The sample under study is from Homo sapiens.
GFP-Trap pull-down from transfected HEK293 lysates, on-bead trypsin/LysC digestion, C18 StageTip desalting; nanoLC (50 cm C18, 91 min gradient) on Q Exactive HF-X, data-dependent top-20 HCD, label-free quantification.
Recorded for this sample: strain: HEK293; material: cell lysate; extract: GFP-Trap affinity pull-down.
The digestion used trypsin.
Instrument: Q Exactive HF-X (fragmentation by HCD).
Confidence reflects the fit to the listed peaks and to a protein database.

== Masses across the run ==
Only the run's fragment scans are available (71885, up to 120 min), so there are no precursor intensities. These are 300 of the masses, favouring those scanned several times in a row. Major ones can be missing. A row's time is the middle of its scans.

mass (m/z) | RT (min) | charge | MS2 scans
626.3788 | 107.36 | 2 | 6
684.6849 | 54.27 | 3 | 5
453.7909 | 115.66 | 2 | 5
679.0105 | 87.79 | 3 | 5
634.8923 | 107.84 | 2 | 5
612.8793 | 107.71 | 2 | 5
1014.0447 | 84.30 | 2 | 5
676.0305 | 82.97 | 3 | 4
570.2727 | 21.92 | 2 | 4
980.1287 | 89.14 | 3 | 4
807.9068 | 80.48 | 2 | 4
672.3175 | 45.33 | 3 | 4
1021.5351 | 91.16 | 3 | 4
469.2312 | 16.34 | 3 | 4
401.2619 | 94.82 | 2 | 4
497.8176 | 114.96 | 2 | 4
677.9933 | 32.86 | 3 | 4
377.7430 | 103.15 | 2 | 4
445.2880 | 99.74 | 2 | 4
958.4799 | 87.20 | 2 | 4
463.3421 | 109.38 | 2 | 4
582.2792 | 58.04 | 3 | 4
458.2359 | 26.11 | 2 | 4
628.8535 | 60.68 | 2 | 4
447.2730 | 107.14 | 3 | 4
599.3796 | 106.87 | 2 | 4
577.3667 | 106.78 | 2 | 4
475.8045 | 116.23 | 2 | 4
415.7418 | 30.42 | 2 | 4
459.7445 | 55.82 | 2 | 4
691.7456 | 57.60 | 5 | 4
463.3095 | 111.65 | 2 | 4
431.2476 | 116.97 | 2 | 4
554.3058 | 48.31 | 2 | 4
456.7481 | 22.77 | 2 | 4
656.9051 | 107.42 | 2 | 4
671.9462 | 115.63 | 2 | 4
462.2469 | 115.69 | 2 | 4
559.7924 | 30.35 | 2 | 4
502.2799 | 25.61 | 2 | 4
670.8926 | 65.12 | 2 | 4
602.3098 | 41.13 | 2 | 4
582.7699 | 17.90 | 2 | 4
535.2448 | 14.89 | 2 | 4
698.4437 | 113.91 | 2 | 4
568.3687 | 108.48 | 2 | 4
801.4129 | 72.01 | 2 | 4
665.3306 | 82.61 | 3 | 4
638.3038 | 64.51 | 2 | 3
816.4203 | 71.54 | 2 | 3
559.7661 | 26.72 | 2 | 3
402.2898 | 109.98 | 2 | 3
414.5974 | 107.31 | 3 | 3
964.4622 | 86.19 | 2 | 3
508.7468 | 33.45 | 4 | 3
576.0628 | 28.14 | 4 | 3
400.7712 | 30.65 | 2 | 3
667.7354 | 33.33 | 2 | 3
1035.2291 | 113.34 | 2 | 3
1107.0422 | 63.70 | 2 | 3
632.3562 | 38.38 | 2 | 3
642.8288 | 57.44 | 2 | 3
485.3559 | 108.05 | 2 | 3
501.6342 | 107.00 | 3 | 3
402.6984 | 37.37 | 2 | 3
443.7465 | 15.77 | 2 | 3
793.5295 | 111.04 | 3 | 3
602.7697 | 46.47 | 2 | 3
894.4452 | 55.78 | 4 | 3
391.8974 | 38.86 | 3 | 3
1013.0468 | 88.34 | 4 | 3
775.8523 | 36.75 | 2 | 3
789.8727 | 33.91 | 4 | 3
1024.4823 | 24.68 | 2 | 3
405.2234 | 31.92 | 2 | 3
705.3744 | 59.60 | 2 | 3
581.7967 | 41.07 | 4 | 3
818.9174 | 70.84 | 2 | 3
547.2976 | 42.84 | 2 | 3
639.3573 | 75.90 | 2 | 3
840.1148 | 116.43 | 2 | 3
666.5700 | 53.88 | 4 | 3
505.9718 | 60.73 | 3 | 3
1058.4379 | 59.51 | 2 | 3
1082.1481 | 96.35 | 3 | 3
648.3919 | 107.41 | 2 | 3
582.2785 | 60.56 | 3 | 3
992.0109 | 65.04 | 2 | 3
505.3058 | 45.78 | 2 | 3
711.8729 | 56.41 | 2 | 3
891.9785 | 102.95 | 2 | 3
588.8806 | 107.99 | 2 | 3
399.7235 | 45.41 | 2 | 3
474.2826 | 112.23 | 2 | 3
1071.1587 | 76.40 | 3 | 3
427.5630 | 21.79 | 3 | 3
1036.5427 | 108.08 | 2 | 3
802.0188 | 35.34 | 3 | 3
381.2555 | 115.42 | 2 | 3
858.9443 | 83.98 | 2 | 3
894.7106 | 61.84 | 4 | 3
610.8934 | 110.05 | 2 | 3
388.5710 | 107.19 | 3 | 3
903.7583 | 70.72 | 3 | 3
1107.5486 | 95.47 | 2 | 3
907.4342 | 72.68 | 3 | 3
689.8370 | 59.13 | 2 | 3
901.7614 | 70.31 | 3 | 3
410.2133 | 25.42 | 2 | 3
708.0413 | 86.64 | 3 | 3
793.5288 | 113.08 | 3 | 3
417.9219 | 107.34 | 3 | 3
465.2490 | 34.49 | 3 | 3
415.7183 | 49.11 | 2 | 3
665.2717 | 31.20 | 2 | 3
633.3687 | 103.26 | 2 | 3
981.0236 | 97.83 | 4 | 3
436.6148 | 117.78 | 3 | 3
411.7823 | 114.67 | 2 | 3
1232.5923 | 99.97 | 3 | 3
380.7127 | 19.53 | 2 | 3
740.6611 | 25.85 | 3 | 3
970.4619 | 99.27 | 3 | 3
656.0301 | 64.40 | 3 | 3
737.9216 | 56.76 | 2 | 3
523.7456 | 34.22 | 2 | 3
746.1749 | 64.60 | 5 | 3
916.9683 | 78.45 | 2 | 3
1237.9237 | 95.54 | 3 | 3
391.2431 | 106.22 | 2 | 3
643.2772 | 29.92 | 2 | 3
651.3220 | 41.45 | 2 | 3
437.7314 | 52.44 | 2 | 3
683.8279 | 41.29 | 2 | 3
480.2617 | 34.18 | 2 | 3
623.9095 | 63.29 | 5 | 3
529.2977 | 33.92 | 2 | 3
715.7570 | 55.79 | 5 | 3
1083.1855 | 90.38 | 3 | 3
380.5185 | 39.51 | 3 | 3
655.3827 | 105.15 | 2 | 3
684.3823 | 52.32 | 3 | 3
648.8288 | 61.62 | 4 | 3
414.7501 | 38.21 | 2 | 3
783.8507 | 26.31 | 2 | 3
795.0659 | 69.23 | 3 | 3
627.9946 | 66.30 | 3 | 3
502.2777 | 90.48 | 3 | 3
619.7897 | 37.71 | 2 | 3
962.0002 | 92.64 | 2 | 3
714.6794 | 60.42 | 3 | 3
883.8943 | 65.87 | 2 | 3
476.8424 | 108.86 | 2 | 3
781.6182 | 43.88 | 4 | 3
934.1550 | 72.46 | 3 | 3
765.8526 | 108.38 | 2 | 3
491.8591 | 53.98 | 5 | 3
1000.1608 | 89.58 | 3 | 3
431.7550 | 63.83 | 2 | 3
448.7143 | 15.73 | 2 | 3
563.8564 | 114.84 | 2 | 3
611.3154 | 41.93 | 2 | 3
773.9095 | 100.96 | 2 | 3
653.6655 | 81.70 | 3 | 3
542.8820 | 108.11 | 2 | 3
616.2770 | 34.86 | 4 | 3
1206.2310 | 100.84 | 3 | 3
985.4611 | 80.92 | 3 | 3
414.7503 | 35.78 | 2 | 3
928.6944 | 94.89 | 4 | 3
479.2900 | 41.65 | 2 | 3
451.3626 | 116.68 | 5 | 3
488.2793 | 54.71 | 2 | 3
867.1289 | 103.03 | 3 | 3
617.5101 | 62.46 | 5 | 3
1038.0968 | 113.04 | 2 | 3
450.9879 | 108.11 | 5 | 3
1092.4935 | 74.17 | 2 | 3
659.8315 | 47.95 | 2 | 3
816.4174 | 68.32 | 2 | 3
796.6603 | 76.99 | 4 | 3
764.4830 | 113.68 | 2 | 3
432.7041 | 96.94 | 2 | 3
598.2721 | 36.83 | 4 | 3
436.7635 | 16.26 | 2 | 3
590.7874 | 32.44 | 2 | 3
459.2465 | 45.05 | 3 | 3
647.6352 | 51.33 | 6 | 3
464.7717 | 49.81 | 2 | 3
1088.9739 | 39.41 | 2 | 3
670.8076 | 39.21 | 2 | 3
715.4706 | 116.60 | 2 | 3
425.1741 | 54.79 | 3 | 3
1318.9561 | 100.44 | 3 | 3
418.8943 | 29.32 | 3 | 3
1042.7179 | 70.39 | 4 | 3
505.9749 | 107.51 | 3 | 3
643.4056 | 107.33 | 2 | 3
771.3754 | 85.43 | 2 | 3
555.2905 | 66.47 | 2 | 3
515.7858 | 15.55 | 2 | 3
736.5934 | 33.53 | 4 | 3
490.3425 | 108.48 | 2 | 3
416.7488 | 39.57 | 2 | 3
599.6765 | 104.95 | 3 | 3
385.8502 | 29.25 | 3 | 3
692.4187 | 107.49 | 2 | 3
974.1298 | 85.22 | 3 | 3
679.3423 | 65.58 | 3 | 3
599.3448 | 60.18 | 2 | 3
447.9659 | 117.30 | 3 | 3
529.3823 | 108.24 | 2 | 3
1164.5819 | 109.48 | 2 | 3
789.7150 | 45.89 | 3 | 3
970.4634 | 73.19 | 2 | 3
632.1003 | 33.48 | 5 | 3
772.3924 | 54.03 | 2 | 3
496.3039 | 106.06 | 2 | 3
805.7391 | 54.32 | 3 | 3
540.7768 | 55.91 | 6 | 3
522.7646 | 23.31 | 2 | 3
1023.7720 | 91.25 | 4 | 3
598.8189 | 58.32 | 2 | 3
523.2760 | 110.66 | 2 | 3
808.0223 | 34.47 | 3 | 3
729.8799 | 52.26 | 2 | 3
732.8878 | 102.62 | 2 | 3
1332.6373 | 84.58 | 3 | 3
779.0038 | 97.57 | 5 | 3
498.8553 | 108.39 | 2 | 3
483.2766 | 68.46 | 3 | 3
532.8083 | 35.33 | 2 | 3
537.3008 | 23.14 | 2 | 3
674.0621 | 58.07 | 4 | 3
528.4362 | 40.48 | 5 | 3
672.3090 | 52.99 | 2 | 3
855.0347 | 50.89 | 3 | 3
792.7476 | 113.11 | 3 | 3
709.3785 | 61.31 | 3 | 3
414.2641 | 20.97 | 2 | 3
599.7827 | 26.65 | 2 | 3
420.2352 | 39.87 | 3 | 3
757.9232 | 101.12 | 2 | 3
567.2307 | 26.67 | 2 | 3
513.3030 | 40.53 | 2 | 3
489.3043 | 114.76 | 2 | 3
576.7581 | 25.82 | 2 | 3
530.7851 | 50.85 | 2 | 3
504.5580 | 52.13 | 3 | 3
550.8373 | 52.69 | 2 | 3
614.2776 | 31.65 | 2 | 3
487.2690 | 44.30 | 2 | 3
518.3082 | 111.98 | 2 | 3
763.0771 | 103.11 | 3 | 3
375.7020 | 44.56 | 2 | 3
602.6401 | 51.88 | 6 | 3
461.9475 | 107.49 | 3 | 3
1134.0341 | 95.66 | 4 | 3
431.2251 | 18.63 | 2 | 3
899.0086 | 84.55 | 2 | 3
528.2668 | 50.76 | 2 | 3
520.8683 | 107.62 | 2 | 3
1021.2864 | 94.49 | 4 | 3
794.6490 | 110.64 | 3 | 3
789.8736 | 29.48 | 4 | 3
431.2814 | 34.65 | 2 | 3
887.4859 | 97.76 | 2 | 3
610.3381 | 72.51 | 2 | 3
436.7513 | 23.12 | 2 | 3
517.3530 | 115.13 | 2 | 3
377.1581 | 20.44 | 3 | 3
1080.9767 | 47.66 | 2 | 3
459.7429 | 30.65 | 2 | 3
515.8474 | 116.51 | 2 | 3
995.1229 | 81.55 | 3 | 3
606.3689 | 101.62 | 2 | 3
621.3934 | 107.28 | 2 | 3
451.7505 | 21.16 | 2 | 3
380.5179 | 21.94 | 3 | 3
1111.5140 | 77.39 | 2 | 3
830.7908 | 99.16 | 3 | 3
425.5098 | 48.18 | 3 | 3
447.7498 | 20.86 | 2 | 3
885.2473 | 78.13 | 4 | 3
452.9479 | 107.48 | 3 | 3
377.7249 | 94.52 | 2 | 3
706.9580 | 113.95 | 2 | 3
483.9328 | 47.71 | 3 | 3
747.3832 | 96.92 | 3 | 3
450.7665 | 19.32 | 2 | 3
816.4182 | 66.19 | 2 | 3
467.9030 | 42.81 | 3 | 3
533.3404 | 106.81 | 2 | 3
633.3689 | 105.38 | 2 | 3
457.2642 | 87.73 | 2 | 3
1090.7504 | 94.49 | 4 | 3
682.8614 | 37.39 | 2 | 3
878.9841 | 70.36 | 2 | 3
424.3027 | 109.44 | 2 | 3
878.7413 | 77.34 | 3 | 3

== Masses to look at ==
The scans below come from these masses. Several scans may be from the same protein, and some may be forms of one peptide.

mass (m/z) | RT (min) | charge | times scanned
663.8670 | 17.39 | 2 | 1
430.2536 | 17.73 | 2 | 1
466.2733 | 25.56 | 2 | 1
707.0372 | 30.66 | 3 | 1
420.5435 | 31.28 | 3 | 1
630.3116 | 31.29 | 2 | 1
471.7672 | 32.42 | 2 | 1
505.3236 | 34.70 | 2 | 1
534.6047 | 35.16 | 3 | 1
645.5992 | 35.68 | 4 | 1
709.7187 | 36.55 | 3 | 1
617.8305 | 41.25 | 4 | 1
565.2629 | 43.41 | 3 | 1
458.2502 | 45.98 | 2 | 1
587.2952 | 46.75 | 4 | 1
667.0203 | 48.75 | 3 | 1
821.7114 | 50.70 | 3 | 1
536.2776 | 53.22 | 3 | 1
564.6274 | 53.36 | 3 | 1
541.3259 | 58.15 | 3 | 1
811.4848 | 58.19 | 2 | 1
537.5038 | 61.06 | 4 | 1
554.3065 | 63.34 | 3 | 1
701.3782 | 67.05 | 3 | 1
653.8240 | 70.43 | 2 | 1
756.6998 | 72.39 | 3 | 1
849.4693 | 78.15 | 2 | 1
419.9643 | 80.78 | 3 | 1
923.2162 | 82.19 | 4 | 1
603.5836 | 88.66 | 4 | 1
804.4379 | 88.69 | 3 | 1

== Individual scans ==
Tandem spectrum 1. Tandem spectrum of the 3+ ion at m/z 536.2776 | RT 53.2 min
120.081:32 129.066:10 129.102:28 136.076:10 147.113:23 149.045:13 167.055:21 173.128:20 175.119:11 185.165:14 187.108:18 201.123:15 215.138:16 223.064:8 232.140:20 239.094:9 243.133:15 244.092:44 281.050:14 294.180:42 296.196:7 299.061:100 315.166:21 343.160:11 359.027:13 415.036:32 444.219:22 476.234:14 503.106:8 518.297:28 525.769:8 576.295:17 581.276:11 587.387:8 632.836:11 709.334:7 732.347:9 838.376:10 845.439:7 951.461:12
Peak assignments: b3 (244.092) | y4 (444.219) | a4 (315.166) | y2 (232.140) | y10^2+ (576.295) | y8^2+ (476.234) | y8 (951.461) | b4 (343.160) | y1 (175.119) | y5 (581.276) | y11^2+ (632.836) | b2 (129.066) | y7 (838.376) | y9^2+ (525.769) | y6 (709.334)
Candidate: AGDVITVLEQHPDGR
Match confidence: high
Protein: Caskin-2 (CASKIN2, Q8WXE0)

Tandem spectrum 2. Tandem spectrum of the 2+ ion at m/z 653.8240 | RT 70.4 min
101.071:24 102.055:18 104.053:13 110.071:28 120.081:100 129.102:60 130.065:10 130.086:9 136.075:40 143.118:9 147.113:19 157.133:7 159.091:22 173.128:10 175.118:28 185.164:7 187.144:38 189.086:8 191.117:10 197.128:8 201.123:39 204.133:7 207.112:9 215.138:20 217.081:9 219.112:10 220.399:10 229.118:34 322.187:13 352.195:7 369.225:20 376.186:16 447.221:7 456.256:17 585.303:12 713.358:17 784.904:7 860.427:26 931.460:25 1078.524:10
Peak assignments: Imm-F (120.081) | a2 (201.123) | b2 (229.118) | y1 (175.118) | y7 (860.427) | y8 (931.460) | Imm-Q (101.071) | y3 (369.225) | Imm-E (102.055) | y4 (456.256) | y6 (713.358) | b3 (376.186) | y5 (585.303) | y9 (1078.524) | FA-28 internal (191.117) | FA internal (219.112) | ES internal (217.081) | ES-28 internal (189.086) | b4 (447.221) | y3-17 (352.195)
Candidate: DLFAFQESPPR
Match confidence: high
Protein: Serine/threonine-protein kinase Nek4 (NEK4, P51957)

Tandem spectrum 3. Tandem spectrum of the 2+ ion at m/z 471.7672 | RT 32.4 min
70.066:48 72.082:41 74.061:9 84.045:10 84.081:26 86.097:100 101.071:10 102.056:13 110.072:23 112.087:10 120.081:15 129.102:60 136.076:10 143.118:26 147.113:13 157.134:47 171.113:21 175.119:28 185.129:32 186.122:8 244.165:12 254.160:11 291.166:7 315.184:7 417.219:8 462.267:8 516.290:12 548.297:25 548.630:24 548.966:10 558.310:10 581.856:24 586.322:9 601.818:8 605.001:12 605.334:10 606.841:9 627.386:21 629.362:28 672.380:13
Peak assignments: Imm-L/I (86.097) | y1-18 (129.102) | Imm-P (70.066) | a2 (157.134) | b2 (185.129) | y6 (629.362) | Imm-K-17 (84.081) | y1 (147.113) | Imm-E (102.056) | Imm-Q (101.071) | Imm-E-18 (84.045) | y2-18 (186.122) | y6^2+ (315.184) | y3 (291.166)
Candidate: ALEPQLSGK
Match confidence: high
Protein: DNA repair and recombination protein RAD54-like (RAD54L, Q92698)

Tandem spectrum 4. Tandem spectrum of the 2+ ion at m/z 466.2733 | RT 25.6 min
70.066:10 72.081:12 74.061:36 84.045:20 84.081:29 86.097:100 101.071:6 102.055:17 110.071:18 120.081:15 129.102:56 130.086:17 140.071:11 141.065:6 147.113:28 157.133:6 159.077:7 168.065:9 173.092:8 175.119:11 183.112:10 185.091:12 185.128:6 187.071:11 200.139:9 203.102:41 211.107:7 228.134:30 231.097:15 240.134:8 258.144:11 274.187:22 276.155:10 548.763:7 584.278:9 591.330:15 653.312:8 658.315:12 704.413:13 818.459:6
Peak assignments: Imm-L/I (86.097) | y1-18 (129.102) | b2 (228.134) | Imm-K-17 (84.081) | y1 (147.113) | y1-17 (130.086) | y5 (591.330) | y6 (704.413) | a2 (200.139) | b2-17 (211.107) | y7 (818.459)
Candidate: LNIANMKK
Match confidence: high
Protein: Adaptin ear-binding coat-associated protein 2 (NECAP2, Q9NVZ3)

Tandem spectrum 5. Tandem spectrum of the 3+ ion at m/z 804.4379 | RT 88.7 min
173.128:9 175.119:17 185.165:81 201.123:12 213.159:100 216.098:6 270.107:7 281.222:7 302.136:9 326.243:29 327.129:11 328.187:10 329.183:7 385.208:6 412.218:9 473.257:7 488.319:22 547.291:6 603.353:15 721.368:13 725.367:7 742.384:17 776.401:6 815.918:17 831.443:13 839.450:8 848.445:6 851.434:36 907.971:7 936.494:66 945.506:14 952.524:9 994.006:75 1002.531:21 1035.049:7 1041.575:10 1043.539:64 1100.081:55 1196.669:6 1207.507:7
Peak assignments: b2 (213.159) | a2 (185.165) | y17^2+ (994.006) | y16^2+ (936.494) | y18^2+ (1043.539) | y19^2+ (1100.081) | y14^2+ (851.434) | b3 (326.243) | y4 (488.319) | y13^2+ (815.918) | y12^2+ (742.384) | y1 (175.119) | y5 (603.353) | LS internal (201.123) | IVD internal (328.187) | LS-28 internal (173.128) | y15^2+ (907.971) | IVDG internal (385.208)
Candidate: LVIVDGIAFPFRHDLDDLSLR
Match confidence: high
Protein: DNA repair protein RAD51 homolog 3 (RAD51C, O43502)

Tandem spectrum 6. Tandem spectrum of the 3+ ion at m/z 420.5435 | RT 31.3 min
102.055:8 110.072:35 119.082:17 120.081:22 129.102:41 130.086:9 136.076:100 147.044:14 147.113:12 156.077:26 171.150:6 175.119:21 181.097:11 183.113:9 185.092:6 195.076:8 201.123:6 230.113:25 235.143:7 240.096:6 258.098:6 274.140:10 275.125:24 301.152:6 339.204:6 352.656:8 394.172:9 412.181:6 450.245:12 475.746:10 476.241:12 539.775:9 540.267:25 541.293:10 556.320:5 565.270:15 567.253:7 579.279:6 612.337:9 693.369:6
Peak assignments: Imm-Y (136.076) | y8-17^2+ (540.267) | Imm-F (120.081) | y1 (175.119) | y4 (565.270) | y3 (450.245) | y7-17^2+ (476.241) | y7-18^2+ (475.746) | y4-18^2+ (274.140) | y8-18^2+ (539.775) | b4 (567.253) | y5 (693.369)
Candidate: YQQFKDFQR
Match confidence: high
Protein: ATP-dependent RNA helicase DDX39A (DDX39A, O00148) (or a close relative)

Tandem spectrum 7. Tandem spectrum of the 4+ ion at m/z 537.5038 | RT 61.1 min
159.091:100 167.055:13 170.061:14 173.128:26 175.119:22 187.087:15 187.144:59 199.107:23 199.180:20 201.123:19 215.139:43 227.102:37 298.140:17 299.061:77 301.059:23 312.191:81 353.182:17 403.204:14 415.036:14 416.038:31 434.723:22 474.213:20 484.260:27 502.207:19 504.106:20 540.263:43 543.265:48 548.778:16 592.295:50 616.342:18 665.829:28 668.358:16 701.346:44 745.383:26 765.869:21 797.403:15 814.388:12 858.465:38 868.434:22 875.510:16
Peak assignments: Imm-W (159.091) | y10^2+ (592.295) | y14^3+ (543.265) | y12^2+ (701.346) | y4 (540.263) | PE internal (227.102) | y11^2+ (665.829) | y8^2+ (484.260) | PE-28 internal (199.107) | y1 (175.119) | y7^2+ (434.723) | y7 (868.434) | y13^2+ (765.869) | b4-18 (502.207) | PEA internal (298.140) | y9^2+ (548.778) | y5 (668.358) | y6 (797.403) | y3 (403.204) | y14^2+ (814.388)
Candidate: EGFWPEAFSEVAEKHNNR
Match confidence: high
Protein: Probable RNA-binding protein EIF1AD (EIF1AD, Q8N9N8)

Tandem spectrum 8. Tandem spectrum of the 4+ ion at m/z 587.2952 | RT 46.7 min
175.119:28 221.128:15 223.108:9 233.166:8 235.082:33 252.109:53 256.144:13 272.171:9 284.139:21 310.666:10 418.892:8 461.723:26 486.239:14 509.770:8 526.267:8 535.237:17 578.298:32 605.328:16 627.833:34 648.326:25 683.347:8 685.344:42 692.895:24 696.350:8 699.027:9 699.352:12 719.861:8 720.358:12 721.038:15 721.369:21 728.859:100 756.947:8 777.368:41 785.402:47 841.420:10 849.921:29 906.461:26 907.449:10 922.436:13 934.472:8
Peak assignments: y12^2+ (728.859) | b2 (252.109) | y13^2+ (785.402) | y11^2+ (685.344) | b6 (777.368) | y10^2+ (627.833) | b2-17 (235.082) | y9^2+ (578.298) | y14^2+ (849.921) | y1 (175.119) | y15^2+ (906.461) | b5 (648.326) | PW internal (284.139) | b4 (535.237) | y12^3+ (486.239) | PW-28 internal (256.144) | y12-18^2+ iso1 (720.358) | y14-17^2+ (841.420) | y17^3+ (699.027) | PWLE internal (526.267) | y10^3+ (418.892) | y12-18^2+ (719.861) | y8^2+ (509.770)
Candidate: NHPWLELSDVHRETTENIR
Match confidence: high
Protein: Polymerase delta-interacting protein 2 (POLDIP2, Q9Y2S7)

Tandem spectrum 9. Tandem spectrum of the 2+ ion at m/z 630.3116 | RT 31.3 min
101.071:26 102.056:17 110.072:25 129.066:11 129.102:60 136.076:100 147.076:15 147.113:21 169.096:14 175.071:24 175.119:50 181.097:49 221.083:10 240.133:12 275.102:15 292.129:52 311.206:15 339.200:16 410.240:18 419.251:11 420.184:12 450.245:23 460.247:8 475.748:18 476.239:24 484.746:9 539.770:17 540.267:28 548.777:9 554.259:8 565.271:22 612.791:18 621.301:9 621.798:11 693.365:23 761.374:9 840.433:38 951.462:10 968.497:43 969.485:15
Same neutral mass as scan 6, in a different charge state and at about the same time. Recurring here: scan 6's y1, y3, y4 and y5.
Peak assignments: Imm-Y (136.076) | b2 (292.129) | y1 (175.119) | y7 (968.497) | y6 (840.433) | y8-17^2+ (540.267) | Imm-Q (101.071) | y7-17^2+ (476.239) | y3 (450.245) | y5 (693.365) | y4 (565.271) | y7-18^2+ (475.748) | y8-18^2+ (539.770) | b2-17 (275.102) | b3 (420.184) | precursor-17^2+ (621.798) | y7-17 (951.462) | precursor-18^2+ (621.301) | y8^2+ (548.777) | y7^2+ (484.746)
Candidate: YQQFKDFQR
Match confidence: high
Protein: ATP-dependent RNA helicase DDX39A (DDX39A, O00148) (or a close relative)

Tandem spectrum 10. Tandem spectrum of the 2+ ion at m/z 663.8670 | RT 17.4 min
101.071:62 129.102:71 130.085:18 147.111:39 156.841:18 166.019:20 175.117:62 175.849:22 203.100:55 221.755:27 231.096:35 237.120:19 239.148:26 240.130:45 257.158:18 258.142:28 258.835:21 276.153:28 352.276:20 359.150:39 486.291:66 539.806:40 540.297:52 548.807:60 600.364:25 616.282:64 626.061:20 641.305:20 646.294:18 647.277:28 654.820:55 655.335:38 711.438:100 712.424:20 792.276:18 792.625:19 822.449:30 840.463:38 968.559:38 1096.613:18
Peak assignments: y6 (711.438) | y1-18 (129.102) | y4 (486.291) | b5 (616.282) | Imm-Q (101.071) | y9^2+ (548.807) | a2 (203.100) | y9-17^2+ (540.297) | y9-18^2+ (539.806) | y1 (147.111) | b3 (359.150) | precursor-17^2+ (655.335) | y7 (840.463) | y8 (968.559) | b2 (231.096) | y7-18 (822.449) | y2 (276.153) | y2-18 (258.142) | y1-17 (130.085) | y9 (1096.613)
Candidate: TEQKEPKPLEK
Match confidence: high
Protein: DnaJ homolog subfamily C member 12 (DNAJC12, Q9UKB3)

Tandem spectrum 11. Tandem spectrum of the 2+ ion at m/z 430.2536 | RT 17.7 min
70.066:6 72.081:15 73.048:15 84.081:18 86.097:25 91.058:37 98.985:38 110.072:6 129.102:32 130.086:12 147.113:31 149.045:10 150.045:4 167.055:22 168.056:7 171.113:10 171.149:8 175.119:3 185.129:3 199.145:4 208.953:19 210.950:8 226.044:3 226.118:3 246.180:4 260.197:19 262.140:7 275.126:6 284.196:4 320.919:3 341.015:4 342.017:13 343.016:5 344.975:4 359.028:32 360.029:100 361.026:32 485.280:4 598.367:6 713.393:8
Peak assignments: y1-18 (129.102) | y1 (147.113) | Imm-L/I (86.097) | Imm-K-17 (84.081) | y1-17 (130.086) | b6 (713.393) | y2 (262.140) | b5 (598.367) | b4 (485.280)
Candidate: IRQSIDK
Match confidence: very low
Could also be: RQTVLDK (very low)
More than one peptide fits the precursor and some of the fragments.

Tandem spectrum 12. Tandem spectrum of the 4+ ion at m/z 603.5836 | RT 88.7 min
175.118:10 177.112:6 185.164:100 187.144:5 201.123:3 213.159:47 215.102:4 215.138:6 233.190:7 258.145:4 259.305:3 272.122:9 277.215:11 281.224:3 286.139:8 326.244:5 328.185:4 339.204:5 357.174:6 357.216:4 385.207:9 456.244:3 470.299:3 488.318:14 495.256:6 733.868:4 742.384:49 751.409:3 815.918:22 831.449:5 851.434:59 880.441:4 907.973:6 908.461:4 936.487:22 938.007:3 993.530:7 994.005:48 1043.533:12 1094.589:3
The same neutral mass as scan 5, at another charge and at about the same time. Recurring here: scan 5's y4, y12^2+, y13^2+, y14^2+, y15^2+, y16^2+, y17^2+ and y18^2+.
Peak assignments: a2 (185.164) | y14^2+ (851.434) | y12^2+ (742.384) | y17^2+ (994.005) | b2 (213.159) | y16^2+ (936.487) | y13^2+ (815.918) | y4 (488.318) | y18^2+ (1043.533) | y1 (175.118) | VDG internal (272.122) | IVDG internal (385.207) | DGI internal (286.139) | y12^3+ (495.256) | y15^2+ (907.973) | DGIA internal (357.174) | y7 (831.449) | b3 (326.244) | y12-17^2+ (733.868) | IVD internal (328.185) | VD internal (215.102) | LS internal (201.123)
Candidate: LVIVDGIAFPFRHDLDDLSLR
Match confidence: high
Protein: DNA repair protein RAD51 homolog 3 (RAD51C, O43502)

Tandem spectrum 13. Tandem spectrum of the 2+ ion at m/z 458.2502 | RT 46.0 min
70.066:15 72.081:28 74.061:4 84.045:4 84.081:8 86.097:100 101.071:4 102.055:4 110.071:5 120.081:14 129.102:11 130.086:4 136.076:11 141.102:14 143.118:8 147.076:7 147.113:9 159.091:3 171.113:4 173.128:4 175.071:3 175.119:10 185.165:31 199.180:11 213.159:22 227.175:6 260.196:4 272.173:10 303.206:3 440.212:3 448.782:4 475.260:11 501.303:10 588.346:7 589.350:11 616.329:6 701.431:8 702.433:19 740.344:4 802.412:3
Peak assignments: Imm-L/I (86.097) | Imm-V (72.081) | Imm-P (70.066) | y1-18 (129.102) | a2 (272.173) | y5 (501.303) | y1 (147.113) | Imm-K-17 (84.081) | y6 (616.329) | Imm-T (74.061) | y1-17 (130.086) | y7 (802.412) | Imm-W (159.091) | y3 (303.206)
Candidate: LWDPTVGK
Match confidence: high
Protein: Peroxisomal targeting signal 2 receptor (PEX7, O00628)

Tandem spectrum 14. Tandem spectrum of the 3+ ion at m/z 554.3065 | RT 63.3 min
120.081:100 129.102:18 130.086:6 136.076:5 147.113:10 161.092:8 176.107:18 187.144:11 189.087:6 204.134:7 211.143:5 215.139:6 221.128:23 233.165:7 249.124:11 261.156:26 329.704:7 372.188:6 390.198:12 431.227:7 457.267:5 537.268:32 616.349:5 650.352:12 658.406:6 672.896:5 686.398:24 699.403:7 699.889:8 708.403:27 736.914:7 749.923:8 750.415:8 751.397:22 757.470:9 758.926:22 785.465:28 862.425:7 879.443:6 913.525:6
Peak assignments: y1-18 (129.102) | y1 (147.113) | a2 (161.092) | y12^2+ (736.914) | b2 (189.087) | y1-17 (130.086) | Imm-Y (136.076) | y5 (616.349)
Candidate: TSEVVRLPYPLQMK
Match confidence: fairly high
Protein: Endoplasmic reticulum membrane protein complex subunit 7 (EMC7, Q9NPA0)

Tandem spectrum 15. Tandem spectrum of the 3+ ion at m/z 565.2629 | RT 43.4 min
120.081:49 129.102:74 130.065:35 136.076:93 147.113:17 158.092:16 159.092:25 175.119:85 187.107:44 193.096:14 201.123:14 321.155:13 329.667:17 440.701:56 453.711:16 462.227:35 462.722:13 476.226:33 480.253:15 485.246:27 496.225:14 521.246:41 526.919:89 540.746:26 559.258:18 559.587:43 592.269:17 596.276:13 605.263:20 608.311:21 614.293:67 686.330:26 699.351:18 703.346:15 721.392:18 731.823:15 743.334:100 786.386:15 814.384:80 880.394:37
Peak assignments: y5 (743.334) | Imm-Y (136.076) | y11^3+ (526.919) | y1 (175.119) | b6 (814.384) | y4 (614.293) | y6^2+ (440.701) | Imm-F (120.081) | a2 (187.107) | precursor-17^3+ (559.587) | y6 (880.394) | b7^2+ (476.226) | y3 (485.246) | b8^2+ (540.746) | b5 (686.330) | Imm-W (159.092) | b9^2+ (605.263) | precursor-18^3+ (559.258) | y1-17 (158.092) | a6 (786.386) | y10-17^2+ (731.823) | y4-18 (596.276) | y2-17 (321.155)
Candidate: DVREWQHEEFYR
Match confidence: high
Protein: Heat shock protein 75 kDa, mitochondrial (TRAP1, Q12931)

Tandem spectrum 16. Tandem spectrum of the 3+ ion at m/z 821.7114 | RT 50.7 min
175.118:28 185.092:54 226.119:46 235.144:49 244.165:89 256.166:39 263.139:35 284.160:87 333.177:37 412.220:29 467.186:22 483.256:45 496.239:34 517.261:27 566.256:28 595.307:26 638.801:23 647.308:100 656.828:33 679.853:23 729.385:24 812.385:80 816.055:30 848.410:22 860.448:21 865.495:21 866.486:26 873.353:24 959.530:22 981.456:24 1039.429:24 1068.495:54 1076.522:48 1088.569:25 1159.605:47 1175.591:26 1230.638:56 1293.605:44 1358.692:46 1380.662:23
Peak assignments: y12^2+ (647.308) | b2 (185.092) | y10 (1068.495) | y12 (1293.605) | y9 (981.456) | b9 (873.353) | b11-18 (1039.429)
Candidate: SPDSVNGSEPSIPQSGDTQSFAQK
Match confidence: low
Protein: Isoform 5 of Golgin subfamily A member 4 (GOLGA4, Q13439-5), if the peptide is right

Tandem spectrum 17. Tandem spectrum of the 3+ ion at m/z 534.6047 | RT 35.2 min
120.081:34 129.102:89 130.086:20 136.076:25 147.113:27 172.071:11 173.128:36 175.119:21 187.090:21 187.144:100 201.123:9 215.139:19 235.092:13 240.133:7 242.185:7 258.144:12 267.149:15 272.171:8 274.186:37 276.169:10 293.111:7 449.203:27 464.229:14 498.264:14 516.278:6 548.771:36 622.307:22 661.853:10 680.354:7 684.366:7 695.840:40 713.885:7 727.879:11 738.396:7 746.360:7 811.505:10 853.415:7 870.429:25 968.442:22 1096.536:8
Peak assignments: y1-18 (129.102) | y1 (147.113) | y1-17 (130.086) | a2 (235.092) | y2-17 (258.144) | y12-17^2+ (661.853) | y7 (811.505)
Candidate: MMQAEEAPKTPLQK
Match confidence: low
Protein: Calcium-transporting ATPase type 2C member 1 (ATP2C1, P98194), if the peptide is right

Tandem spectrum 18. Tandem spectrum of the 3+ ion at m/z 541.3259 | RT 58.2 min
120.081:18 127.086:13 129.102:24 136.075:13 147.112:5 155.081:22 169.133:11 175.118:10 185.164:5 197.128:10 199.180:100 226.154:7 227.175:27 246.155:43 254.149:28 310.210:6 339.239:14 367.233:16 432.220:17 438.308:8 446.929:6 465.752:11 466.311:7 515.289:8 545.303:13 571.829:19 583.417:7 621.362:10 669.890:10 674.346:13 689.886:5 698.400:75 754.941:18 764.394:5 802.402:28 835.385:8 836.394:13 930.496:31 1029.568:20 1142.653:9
Peak assignments: a2 (199.180) | y13^2+ (698.400) | y2 (246.155) | y8 (930.496) | GPV internal (254.149) | y7 (802.402) | b2 (227.175) | GP internal (155.081) | y9 (1029.568) | y10^2+ (571.829) | y14^2+ (754.941) | y4 (432.220) | LGPV internal (367.233) | GP-28 internal (127.086) | y6 (674.346) | y5 (545.303) | y8^2+ (465.752) | PV-28 internal (169.133) | y11^2+ (621.362) | y1 (175.118) | y12^2+ (669.890) | PV internal (197.128) | y10 (1142.653) | y9^2+ (515.289) | PVL internal (310.210) | y12^3+ (446.929) | y13-17^2+ (689.886)
Candidate: LLGPVLVKQELGEAR
Match confidence: high
Protein: Prefoldin subunit 6 (PFDN6, O15212)

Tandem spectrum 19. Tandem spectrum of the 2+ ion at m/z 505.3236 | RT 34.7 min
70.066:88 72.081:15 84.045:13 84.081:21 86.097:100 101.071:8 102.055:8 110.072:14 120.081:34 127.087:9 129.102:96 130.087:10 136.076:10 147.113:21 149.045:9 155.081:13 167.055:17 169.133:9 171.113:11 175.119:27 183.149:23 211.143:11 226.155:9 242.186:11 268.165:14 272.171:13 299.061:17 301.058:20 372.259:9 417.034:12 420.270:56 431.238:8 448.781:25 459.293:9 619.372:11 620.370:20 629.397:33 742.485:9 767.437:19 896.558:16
Peak assignments: Imm-L/I (86.097) | y1-18 (129.102) | Imm-P (70.066) | y8^2+ (420.270) | y6 (629.397) | y9^2+ (448.781) | PL-28 internal (183.149) | Imm-K-17 (84.081) | y1 (147.113) | b7-18 (620.370) | y9 (896.558) | b3 (268.165) | GP internal (155.081) | b2 (171.113) | PL internal (211.143) | y1-17 (130.087) | y7 (742.485) | y4 (459.293) | GP-28 internal (127.087) | y3 (372.259) | PK internal (226.155)
Candidate: IGPLGLSPKK
Match confidence: high
Protein: Large ribosomal subunit protein uL11 (RPL12, P30050)

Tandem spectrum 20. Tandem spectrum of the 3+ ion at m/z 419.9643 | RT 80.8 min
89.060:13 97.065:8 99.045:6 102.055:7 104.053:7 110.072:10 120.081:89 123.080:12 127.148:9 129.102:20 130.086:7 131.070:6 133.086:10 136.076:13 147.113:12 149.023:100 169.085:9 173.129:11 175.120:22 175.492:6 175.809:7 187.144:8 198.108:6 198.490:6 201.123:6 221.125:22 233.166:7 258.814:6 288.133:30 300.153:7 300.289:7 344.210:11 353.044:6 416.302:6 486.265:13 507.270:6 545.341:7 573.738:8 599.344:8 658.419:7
Peak assignments: none
Candidate: no confident match

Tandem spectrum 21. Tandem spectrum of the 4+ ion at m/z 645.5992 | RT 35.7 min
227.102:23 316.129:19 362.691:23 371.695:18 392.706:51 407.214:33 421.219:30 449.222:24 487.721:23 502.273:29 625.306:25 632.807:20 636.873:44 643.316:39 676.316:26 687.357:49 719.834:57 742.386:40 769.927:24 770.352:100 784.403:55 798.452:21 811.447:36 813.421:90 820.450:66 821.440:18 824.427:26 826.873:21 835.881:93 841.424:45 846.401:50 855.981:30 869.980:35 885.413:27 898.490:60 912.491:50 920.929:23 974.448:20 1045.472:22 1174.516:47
Peak assignments: b16^2+ (820.450) | b18^2+ (898.490) | y7 (784.403) | y7^2+ (392.706) | y6 (687.357) | y8 (841.424) | b16-18^2+ (811.447) | b17^2+ (869.980) | y8^2+ (421.219) | y4 (502.273) | b15^2+ (769.927)
Candidate: LGPRPVPPPRPESTGTVGPGQAQQR
Match confidence: fairly high
Protein: Caskin-2 (CASKIN2, Q8WXE0)

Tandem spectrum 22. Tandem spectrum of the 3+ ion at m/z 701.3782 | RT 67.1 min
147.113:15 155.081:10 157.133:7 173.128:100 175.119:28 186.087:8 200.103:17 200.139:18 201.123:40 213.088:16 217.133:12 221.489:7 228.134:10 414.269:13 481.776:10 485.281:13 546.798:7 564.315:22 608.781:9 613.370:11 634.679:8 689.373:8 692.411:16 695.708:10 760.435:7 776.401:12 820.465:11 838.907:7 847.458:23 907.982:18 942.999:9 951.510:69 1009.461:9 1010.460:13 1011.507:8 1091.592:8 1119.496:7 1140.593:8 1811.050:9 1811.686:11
Peak assignments: a2 (173.128) | y16^2+ (951.510) | b2 (201.123) | y1 (175.119) | y4 (564.315) | AQ internal (200.103) | PD internal (213.088) | y5 (692.411) | y6 (820.465) | y8^2+ (481.776) | precursor-17^3+ (695.708) | y16-17^2+ (942.999) | y16^3+ (634.679) | y9 (1091.592) | b10 (1140.593)
Candidate: TVSPDRLELEAAQKFLER
Match confidence: fairly high
Protein: Importin subunit beta-1 (KPNB1, Q14974)

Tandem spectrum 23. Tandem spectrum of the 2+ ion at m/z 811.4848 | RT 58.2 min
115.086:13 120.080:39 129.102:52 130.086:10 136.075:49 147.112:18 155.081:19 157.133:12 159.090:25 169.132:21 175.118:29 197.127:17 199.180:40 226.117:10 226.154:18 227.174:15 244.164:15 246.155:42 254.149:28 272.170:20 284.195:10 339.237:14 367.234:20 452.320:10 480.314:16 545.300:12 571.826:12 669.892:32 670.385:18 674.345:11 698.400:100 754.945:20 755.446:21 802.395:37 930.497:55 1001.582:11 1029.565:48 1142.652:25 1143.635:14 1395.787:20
Same neutral mass as scan 18, at another charge and at about the same time. The peaks in common include that scan's y7, y8, y9, y10, y10^2+, y12^2+, y13^2+ and y14^2+.
Peak assignments: y13^2+ (698.400) | y8 (930.497) | y9 (1029.565) | y2 (246.155) | a2 (199.180) | y7 (802.395) | y12^2+ (669.892) | y1 (175.118) | GPV internal (254.149) | y10 (1142.652) | PV-28 internal (169.132) | y14^2+ iso1 (755.446) | LGPV internal (367.234) | y13 (1395.787) | y14^2+ (754.945) | GP internal (155.081) | PV internal (197.127) | b5 (480.314) | b2 (227.174) | y5 (545.300) | y10^2+ (571.826) | y6 (674.345) | a5 (452.320) | b3 (284.195)
Candidate: LLGPVLVKQELGEAR
Match confidence: high
Protein: Prefoldin subunit 6 (PFDN6, O15212)

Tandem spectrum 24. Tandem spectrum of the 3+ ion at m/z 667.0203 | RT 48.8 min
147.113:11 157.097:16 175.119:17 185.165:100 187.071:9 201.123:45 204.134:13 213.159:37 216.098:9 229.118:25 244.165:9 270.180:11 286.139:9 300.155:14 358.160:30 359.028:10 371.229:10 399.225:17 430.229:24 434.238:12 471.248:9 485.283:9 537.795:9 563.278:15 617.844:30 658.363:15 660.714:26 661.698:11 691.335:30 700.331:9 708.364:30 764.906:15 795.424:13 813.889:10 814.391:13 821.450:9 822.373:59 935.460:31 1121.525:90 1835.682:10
Peak assignments: a2 (201.123) | y11^2+ (708.364) | b3 (358.160) | b2 (229.118) | y1 (175.119) | y12^2+ (764.906) | y5 (658.363) | y6 (795.424) | y13^2+ (821.450) | b4 (471.248)
Candidate: DLEILHQQNIHQLQNR
Match confidence: fairly high
Protein: Spindle assembly abnormal protein 6 homolog (SASS6, Q6UVJ0)
Apparently also in the isolation window: LVGEIMQETGTR (2+, m/z 667.34): b2 (213.159) | b3 (270.180) | b4 (399.225) | y4 (434.238) | y5 (563.278) | y6 (691.335) | y7 (822.373) | y8 (935.460) | y10 (1121.525)

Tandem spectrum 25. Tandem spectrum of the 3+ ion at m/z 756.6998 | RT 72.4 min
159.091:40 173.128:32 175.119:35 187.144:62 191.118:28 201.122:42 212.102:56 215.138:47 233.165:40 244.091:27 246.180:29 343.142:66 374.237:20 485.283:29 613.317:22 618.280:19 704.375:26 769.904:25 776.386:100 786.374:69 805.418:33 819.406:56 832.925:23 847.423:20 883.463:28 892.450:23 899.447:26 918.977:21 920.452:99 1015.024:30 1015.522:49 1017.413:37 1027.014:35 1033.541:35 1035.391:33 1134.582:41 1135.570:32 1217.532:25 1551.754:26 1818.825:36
Peak assignments: y8 (920.452) | y7 (819.406) | y9-18 (1015.522) | y4-17^2+ (215.138) | y10 (1134.582) | Imm-W (159.091) | b8-18 (1017.413) | y9 (1033.541) | y3^2+ (173.128) | y2 (246.180) | y16^2+ (899.447) | y6 (704.375) | b10-18 (1217.532) | b4 (618.280)
Candidate: WFHFNDSTVTLTDEETVVK
Match confidence: high
Protein: Ubiquitin carboxyl-terminal hydrolase 3 (USP3, Q9Y6I4)

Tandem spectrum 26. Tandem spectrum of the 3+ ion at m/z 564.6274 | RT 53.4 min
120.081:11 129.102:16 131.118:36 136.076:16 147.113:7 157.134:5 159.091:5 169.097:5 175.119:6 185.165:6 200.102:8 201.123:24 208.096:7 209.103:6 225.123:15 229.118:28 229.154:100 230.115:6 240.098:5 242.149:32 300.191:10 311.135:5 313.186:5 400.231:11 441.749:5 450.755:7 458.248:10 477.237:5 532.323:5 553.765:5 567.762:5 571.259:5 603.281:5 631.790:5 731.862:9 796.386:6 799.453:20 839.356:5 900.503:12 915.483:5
Peak assignments: y2 (229.154) | b2 (242.149) | b2-17 (225.123) | Imm-F (120.081) | y3 (300.191) | QAI internal (313.186)
Candidate: LQQAIAMHSQFHAPL
Match confidence: low
Protein: Vacuolar protein sorting-associated protein 37A (VPS37A, Q8NEZ2), if the peptide is right

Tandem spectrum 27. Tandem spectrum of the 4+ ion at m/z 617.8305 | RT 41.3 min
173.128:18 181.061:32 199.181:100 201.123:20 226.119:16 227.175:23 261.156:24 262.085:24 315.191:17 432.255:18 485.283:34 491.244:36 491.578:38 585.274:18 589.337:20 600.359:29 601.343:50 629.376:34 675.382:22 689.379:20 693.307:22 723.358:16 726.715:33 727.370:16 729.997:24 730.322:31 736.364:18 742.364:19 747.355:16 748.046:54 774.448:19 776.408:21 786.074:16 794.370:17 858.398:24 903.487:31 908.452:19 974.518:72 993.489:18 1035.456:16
Peak assignments: a2 (199.181) | y9 (974.518) | y21^3+ (748.046) | y8 (903.487) | b2 (227.175) | y6 (675.382) | y7 (774.448) | y18^2+ (993.489) | y4 (432.255) | y13-17^2+ (723.358)
Candidate: IIGAKDHASIQM[Oxidation]NVAEVDKVTGR
Match confidence: fairly high
Protein: Small ribosomal subunit protein eS21 (RPS21, P63220)

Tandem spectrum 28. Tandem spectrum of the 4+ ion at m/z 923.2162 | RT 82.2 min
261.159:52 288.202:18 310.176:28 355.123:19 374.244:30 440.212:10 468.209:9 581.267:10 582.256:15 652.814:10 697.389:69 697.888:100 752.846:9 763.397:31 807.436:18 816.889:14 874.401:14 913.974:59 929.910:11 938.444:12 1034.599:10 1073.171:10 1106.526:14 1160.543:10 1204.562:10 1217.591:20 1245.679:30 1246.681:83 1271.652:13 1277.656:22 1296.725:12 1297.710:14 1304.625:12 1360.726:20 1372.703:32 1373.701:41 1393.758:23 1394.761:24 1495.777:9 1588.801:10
Peak assignments: b2 (261.159) | y7 (763.397) | b3 (374.244) | y2 (310.176) | y11 (1217.591) | y16^2+ (816.889) | y17^2+ (874.401) | y12 (1304.625) | y18-17^2+ (929.910) | y12^2+ (652.814) | y32^3+ (1073.171) | y14^2+ (752.846)
Candidate: FLLVGDSDVGKGEILASLQDGAAESPYGHPAGIDYK
Match confidence: fairly high
Protein: Ras-related protein Rab-40B (RAB40B, Q12829)

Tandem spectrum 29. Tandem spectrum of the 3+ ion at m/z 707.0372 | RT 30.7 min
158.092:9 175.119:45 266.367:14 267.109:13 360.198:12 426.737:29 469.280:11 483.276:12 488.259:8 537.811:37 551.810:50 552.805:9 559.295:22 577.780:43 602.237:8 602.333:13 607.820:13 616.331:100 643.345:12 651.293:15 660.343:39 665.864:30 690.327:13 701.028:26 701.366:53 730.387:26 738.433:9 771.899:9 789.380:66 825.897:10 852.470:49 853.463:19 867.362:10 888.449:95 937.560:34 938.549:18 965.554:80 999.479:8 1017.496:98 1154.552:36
Peak assignments: b11^2+ (616.331) | y9 (1017.496) | y8 (888.449) | b9 (965.554) | y7 (789.380) | precursor-17^3+ (701.366) | b10^2+ (551.810) | b8 (852.470) | y1 (175.119) | y10^2+ (577.780) | y6 (660.343) | y10 (1154.552) | a9 (937.560) | b12^2+ (665.864) | b8^2+ (426.737) | b13^2+ (730.387) | precursor-18^3+ (701.028) | y5 (559.295) | HE internal (267.109) | b11-17^2+ (607.820) | b9^2+ (483.276) | y3 (360.198) | b7 (738.433) | y1-17 (158.092) | b14-18^2+ (771.899) | y9-18 (999.479) | y4 (488.259)
Candidate: VLRTPGNNLHEVETAQGQR
Match confidence: high
Protein: Probable RNA-binding protein EIF1AD (EIF1AD, Q8N9N8)

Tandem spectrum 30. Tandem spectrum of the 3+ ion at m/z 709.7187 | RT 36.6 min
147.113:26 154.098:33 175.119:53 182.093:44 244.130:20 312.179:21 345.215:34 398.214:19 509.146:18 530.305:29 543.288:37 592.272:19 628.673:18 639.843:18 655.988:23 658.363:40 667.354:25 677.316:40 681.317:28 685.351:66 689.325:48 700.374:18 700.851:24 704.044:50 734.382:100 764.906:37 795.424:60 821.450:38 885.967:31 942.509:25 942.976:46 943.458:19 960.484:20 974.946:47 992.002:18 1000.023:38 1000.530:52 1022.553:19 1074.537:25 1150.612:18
Relative to scan 24, this peptide measures about 128.10 Da heavier. Recurring here: that scan's y1, y5, y6, y12^2+ and y13^2+.
Peak assignments: y6 (795.424) | y1 (175.119) | y16^2+ iso1 (1000.530) | precursor-17^3+ (704.044) | y5 (658.363) | y16^2+ (1000.023) | y13^2+ (821.450) | y12^2+ (764.906) | y14^2+ (885.967) | y4 (530.305) | y15^2+ (942.509) | b2 (244.130) | y8 (1022.553) | y6^2+ (398.214) | y9 (1150.612) | y10^2+ (639.843)
Candidate: KDLEILHQQNIHQLQNR
Match confidence: high
Protein: Spindle assembly abnormal protein 6 homolog (SASS6, Q6UVJ0)
Apparently also in the isolation window: VRYSLDPENPTK (2+, m/z 709.87): y1 (147.113) | y3 (345.215) | y6 (685.351) | b6 (734.382) | b8 (960.484)

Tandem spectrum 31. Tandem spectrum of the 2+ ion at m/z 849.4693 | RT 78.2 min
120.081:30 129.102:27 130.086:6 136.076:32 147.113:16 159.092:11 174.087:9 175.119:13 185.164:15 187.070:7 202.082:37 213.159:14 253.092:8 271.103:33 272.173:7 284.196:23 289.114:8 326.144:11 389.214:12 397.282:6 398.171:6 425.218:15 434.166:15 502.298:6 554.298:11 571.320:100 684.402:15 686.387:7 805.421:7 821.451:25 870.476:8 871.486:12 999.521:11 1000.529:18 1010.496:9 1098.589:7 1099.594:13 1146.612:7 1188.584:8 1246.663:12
Peak assignments: y1-18 (129.102) | b3 (284.196) | y1 (147.113) | a2 (185.164) | b2 (213.159) | y3 (389.214) | y10 (1188.584) | b4 (397.282) | y1-17 (130.086) | y4 (502.298)
Candidate: LVALLEEEAEVINQK
Match confidence: high
Protein: Bcl-2-like protein 12 (BCL2L12, Q9HB09)
Apparently also in the isolation window: NSSYFVEWIPNNVK (2+, m/z 848.92): b2 (202.082) | b3 (289.114) | y5 (571.320) | y6 (684.402) | y8 (999.521) | y9 (1098.589)

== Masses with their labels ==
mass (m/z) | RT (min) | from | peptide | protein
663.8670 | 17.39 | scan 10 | TEQKEPKPLEK | DNAJC12
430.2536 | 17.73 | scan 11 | IRQSIDK (only a guess) | -
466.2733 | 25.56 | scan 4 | LNIANMKK | NECAP2
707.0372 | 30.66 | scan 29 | VLRTPGNNLHEVETAQGQR | EIF1AD
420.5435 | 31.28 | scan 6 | YQQFKDFQR | DDX39A (or a close relative)
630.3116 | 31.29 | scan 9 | YQQFKDFQR | DDX39A (or a close relative)
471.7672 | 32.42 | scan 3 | ALEPQLSGK | RAD54L
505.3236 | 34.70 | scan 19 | IGPLGLSPKK | RPL12
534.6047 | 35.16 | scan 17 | MMQAEEAPKTPLQK (uncertain) | ATP2C1, if the peptide is right
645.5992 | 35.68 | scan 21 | LGPRPVPPPRPESTGTVGPGQAQQR | CASKIN2
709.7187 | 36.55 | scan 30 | KDLEILHQQNIHQLQNR | SASS6
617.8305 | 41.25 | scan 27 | IIGAKDHASIQM[Oxidation]NVAEVDKVTGR | RPS21
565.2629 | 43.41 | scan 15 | DVREWQHEEFYR | TRAP1
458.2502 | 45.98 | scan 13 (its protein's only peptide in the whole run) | LWDPTVGK | PEX7 (rests on one peptide)
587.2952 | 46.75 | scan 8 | NHPWLELSDVHRETTENIR | POLDIP2
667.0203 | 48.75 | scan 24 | DLEILHQQNIHQLQNR | SASS6
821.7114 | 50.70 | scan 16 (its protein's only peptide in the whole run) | SPDSVNGSEPSIPQSGDTQSFAQK (uncertain) | GOLGA4, if the peptide is right (rests on one peptide)
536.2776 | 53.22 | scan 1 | AGDVITVLEQHPDGR | CASKIN2
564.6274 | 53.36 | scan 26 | LQQAIAMHSQFHAPL (uncertain) | VPS37A, if the peptide is right
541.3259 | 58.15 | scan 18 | LLGPVLVKQELGEAR | PFDN6
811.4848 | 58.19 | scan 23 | LLGPVLVKQELGEAR | PFDN6
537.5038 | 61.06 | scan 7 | EGFWPEAFSEVAEKHNNR | EIF1AD
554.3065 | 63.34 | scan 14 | TSEVVRLPYPLQMK | EMC7
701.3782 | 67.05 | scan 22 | TVSPDRLELEAAQKFLER | KPNB1
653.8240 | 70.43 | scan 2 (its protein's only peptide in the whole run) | DLFAFQESPPR | NEK4 (rests on one peptide)
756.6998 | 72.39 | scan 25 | WFHFNDSTVTLTDEETVVK | USP3
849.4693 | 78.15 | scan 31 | LVALLEEEAEVINQK | BCL2L12
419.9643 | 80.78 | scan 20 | not assigned | -
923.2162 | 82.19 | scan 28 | FLLVGDSDVGKGEILASLQDGAAESPYGHPAGIDYK | RAB40B
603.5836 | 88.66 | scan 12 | LVIVDGIAFPFRHDLDDLSLR | RAD51C
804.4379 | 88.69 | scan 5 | LVIVDGIAFPFRHDLDDLSLR | RAD51C

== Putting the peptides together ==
- Scans 1 and 21: 2 peptides of Caskin-2 (CASKIN2, Q8WXE0). These scans cover residues 305-319 and 1123-1147 of its 1202 residues.
- Scans 7 and 29: 2 peptides of Probable RNA-binding protein EIF1AD (EIF1AD, Q8N9N8). These scans cover residues 30-48 and 99-116 of its 165 residues.
- Scans 24 and 30: 2 peptides of Spindle assembly abnormal protein 6 homolog (SASS6, Q6UVJ0). These scans cover residues 237-253 of its 657 residues.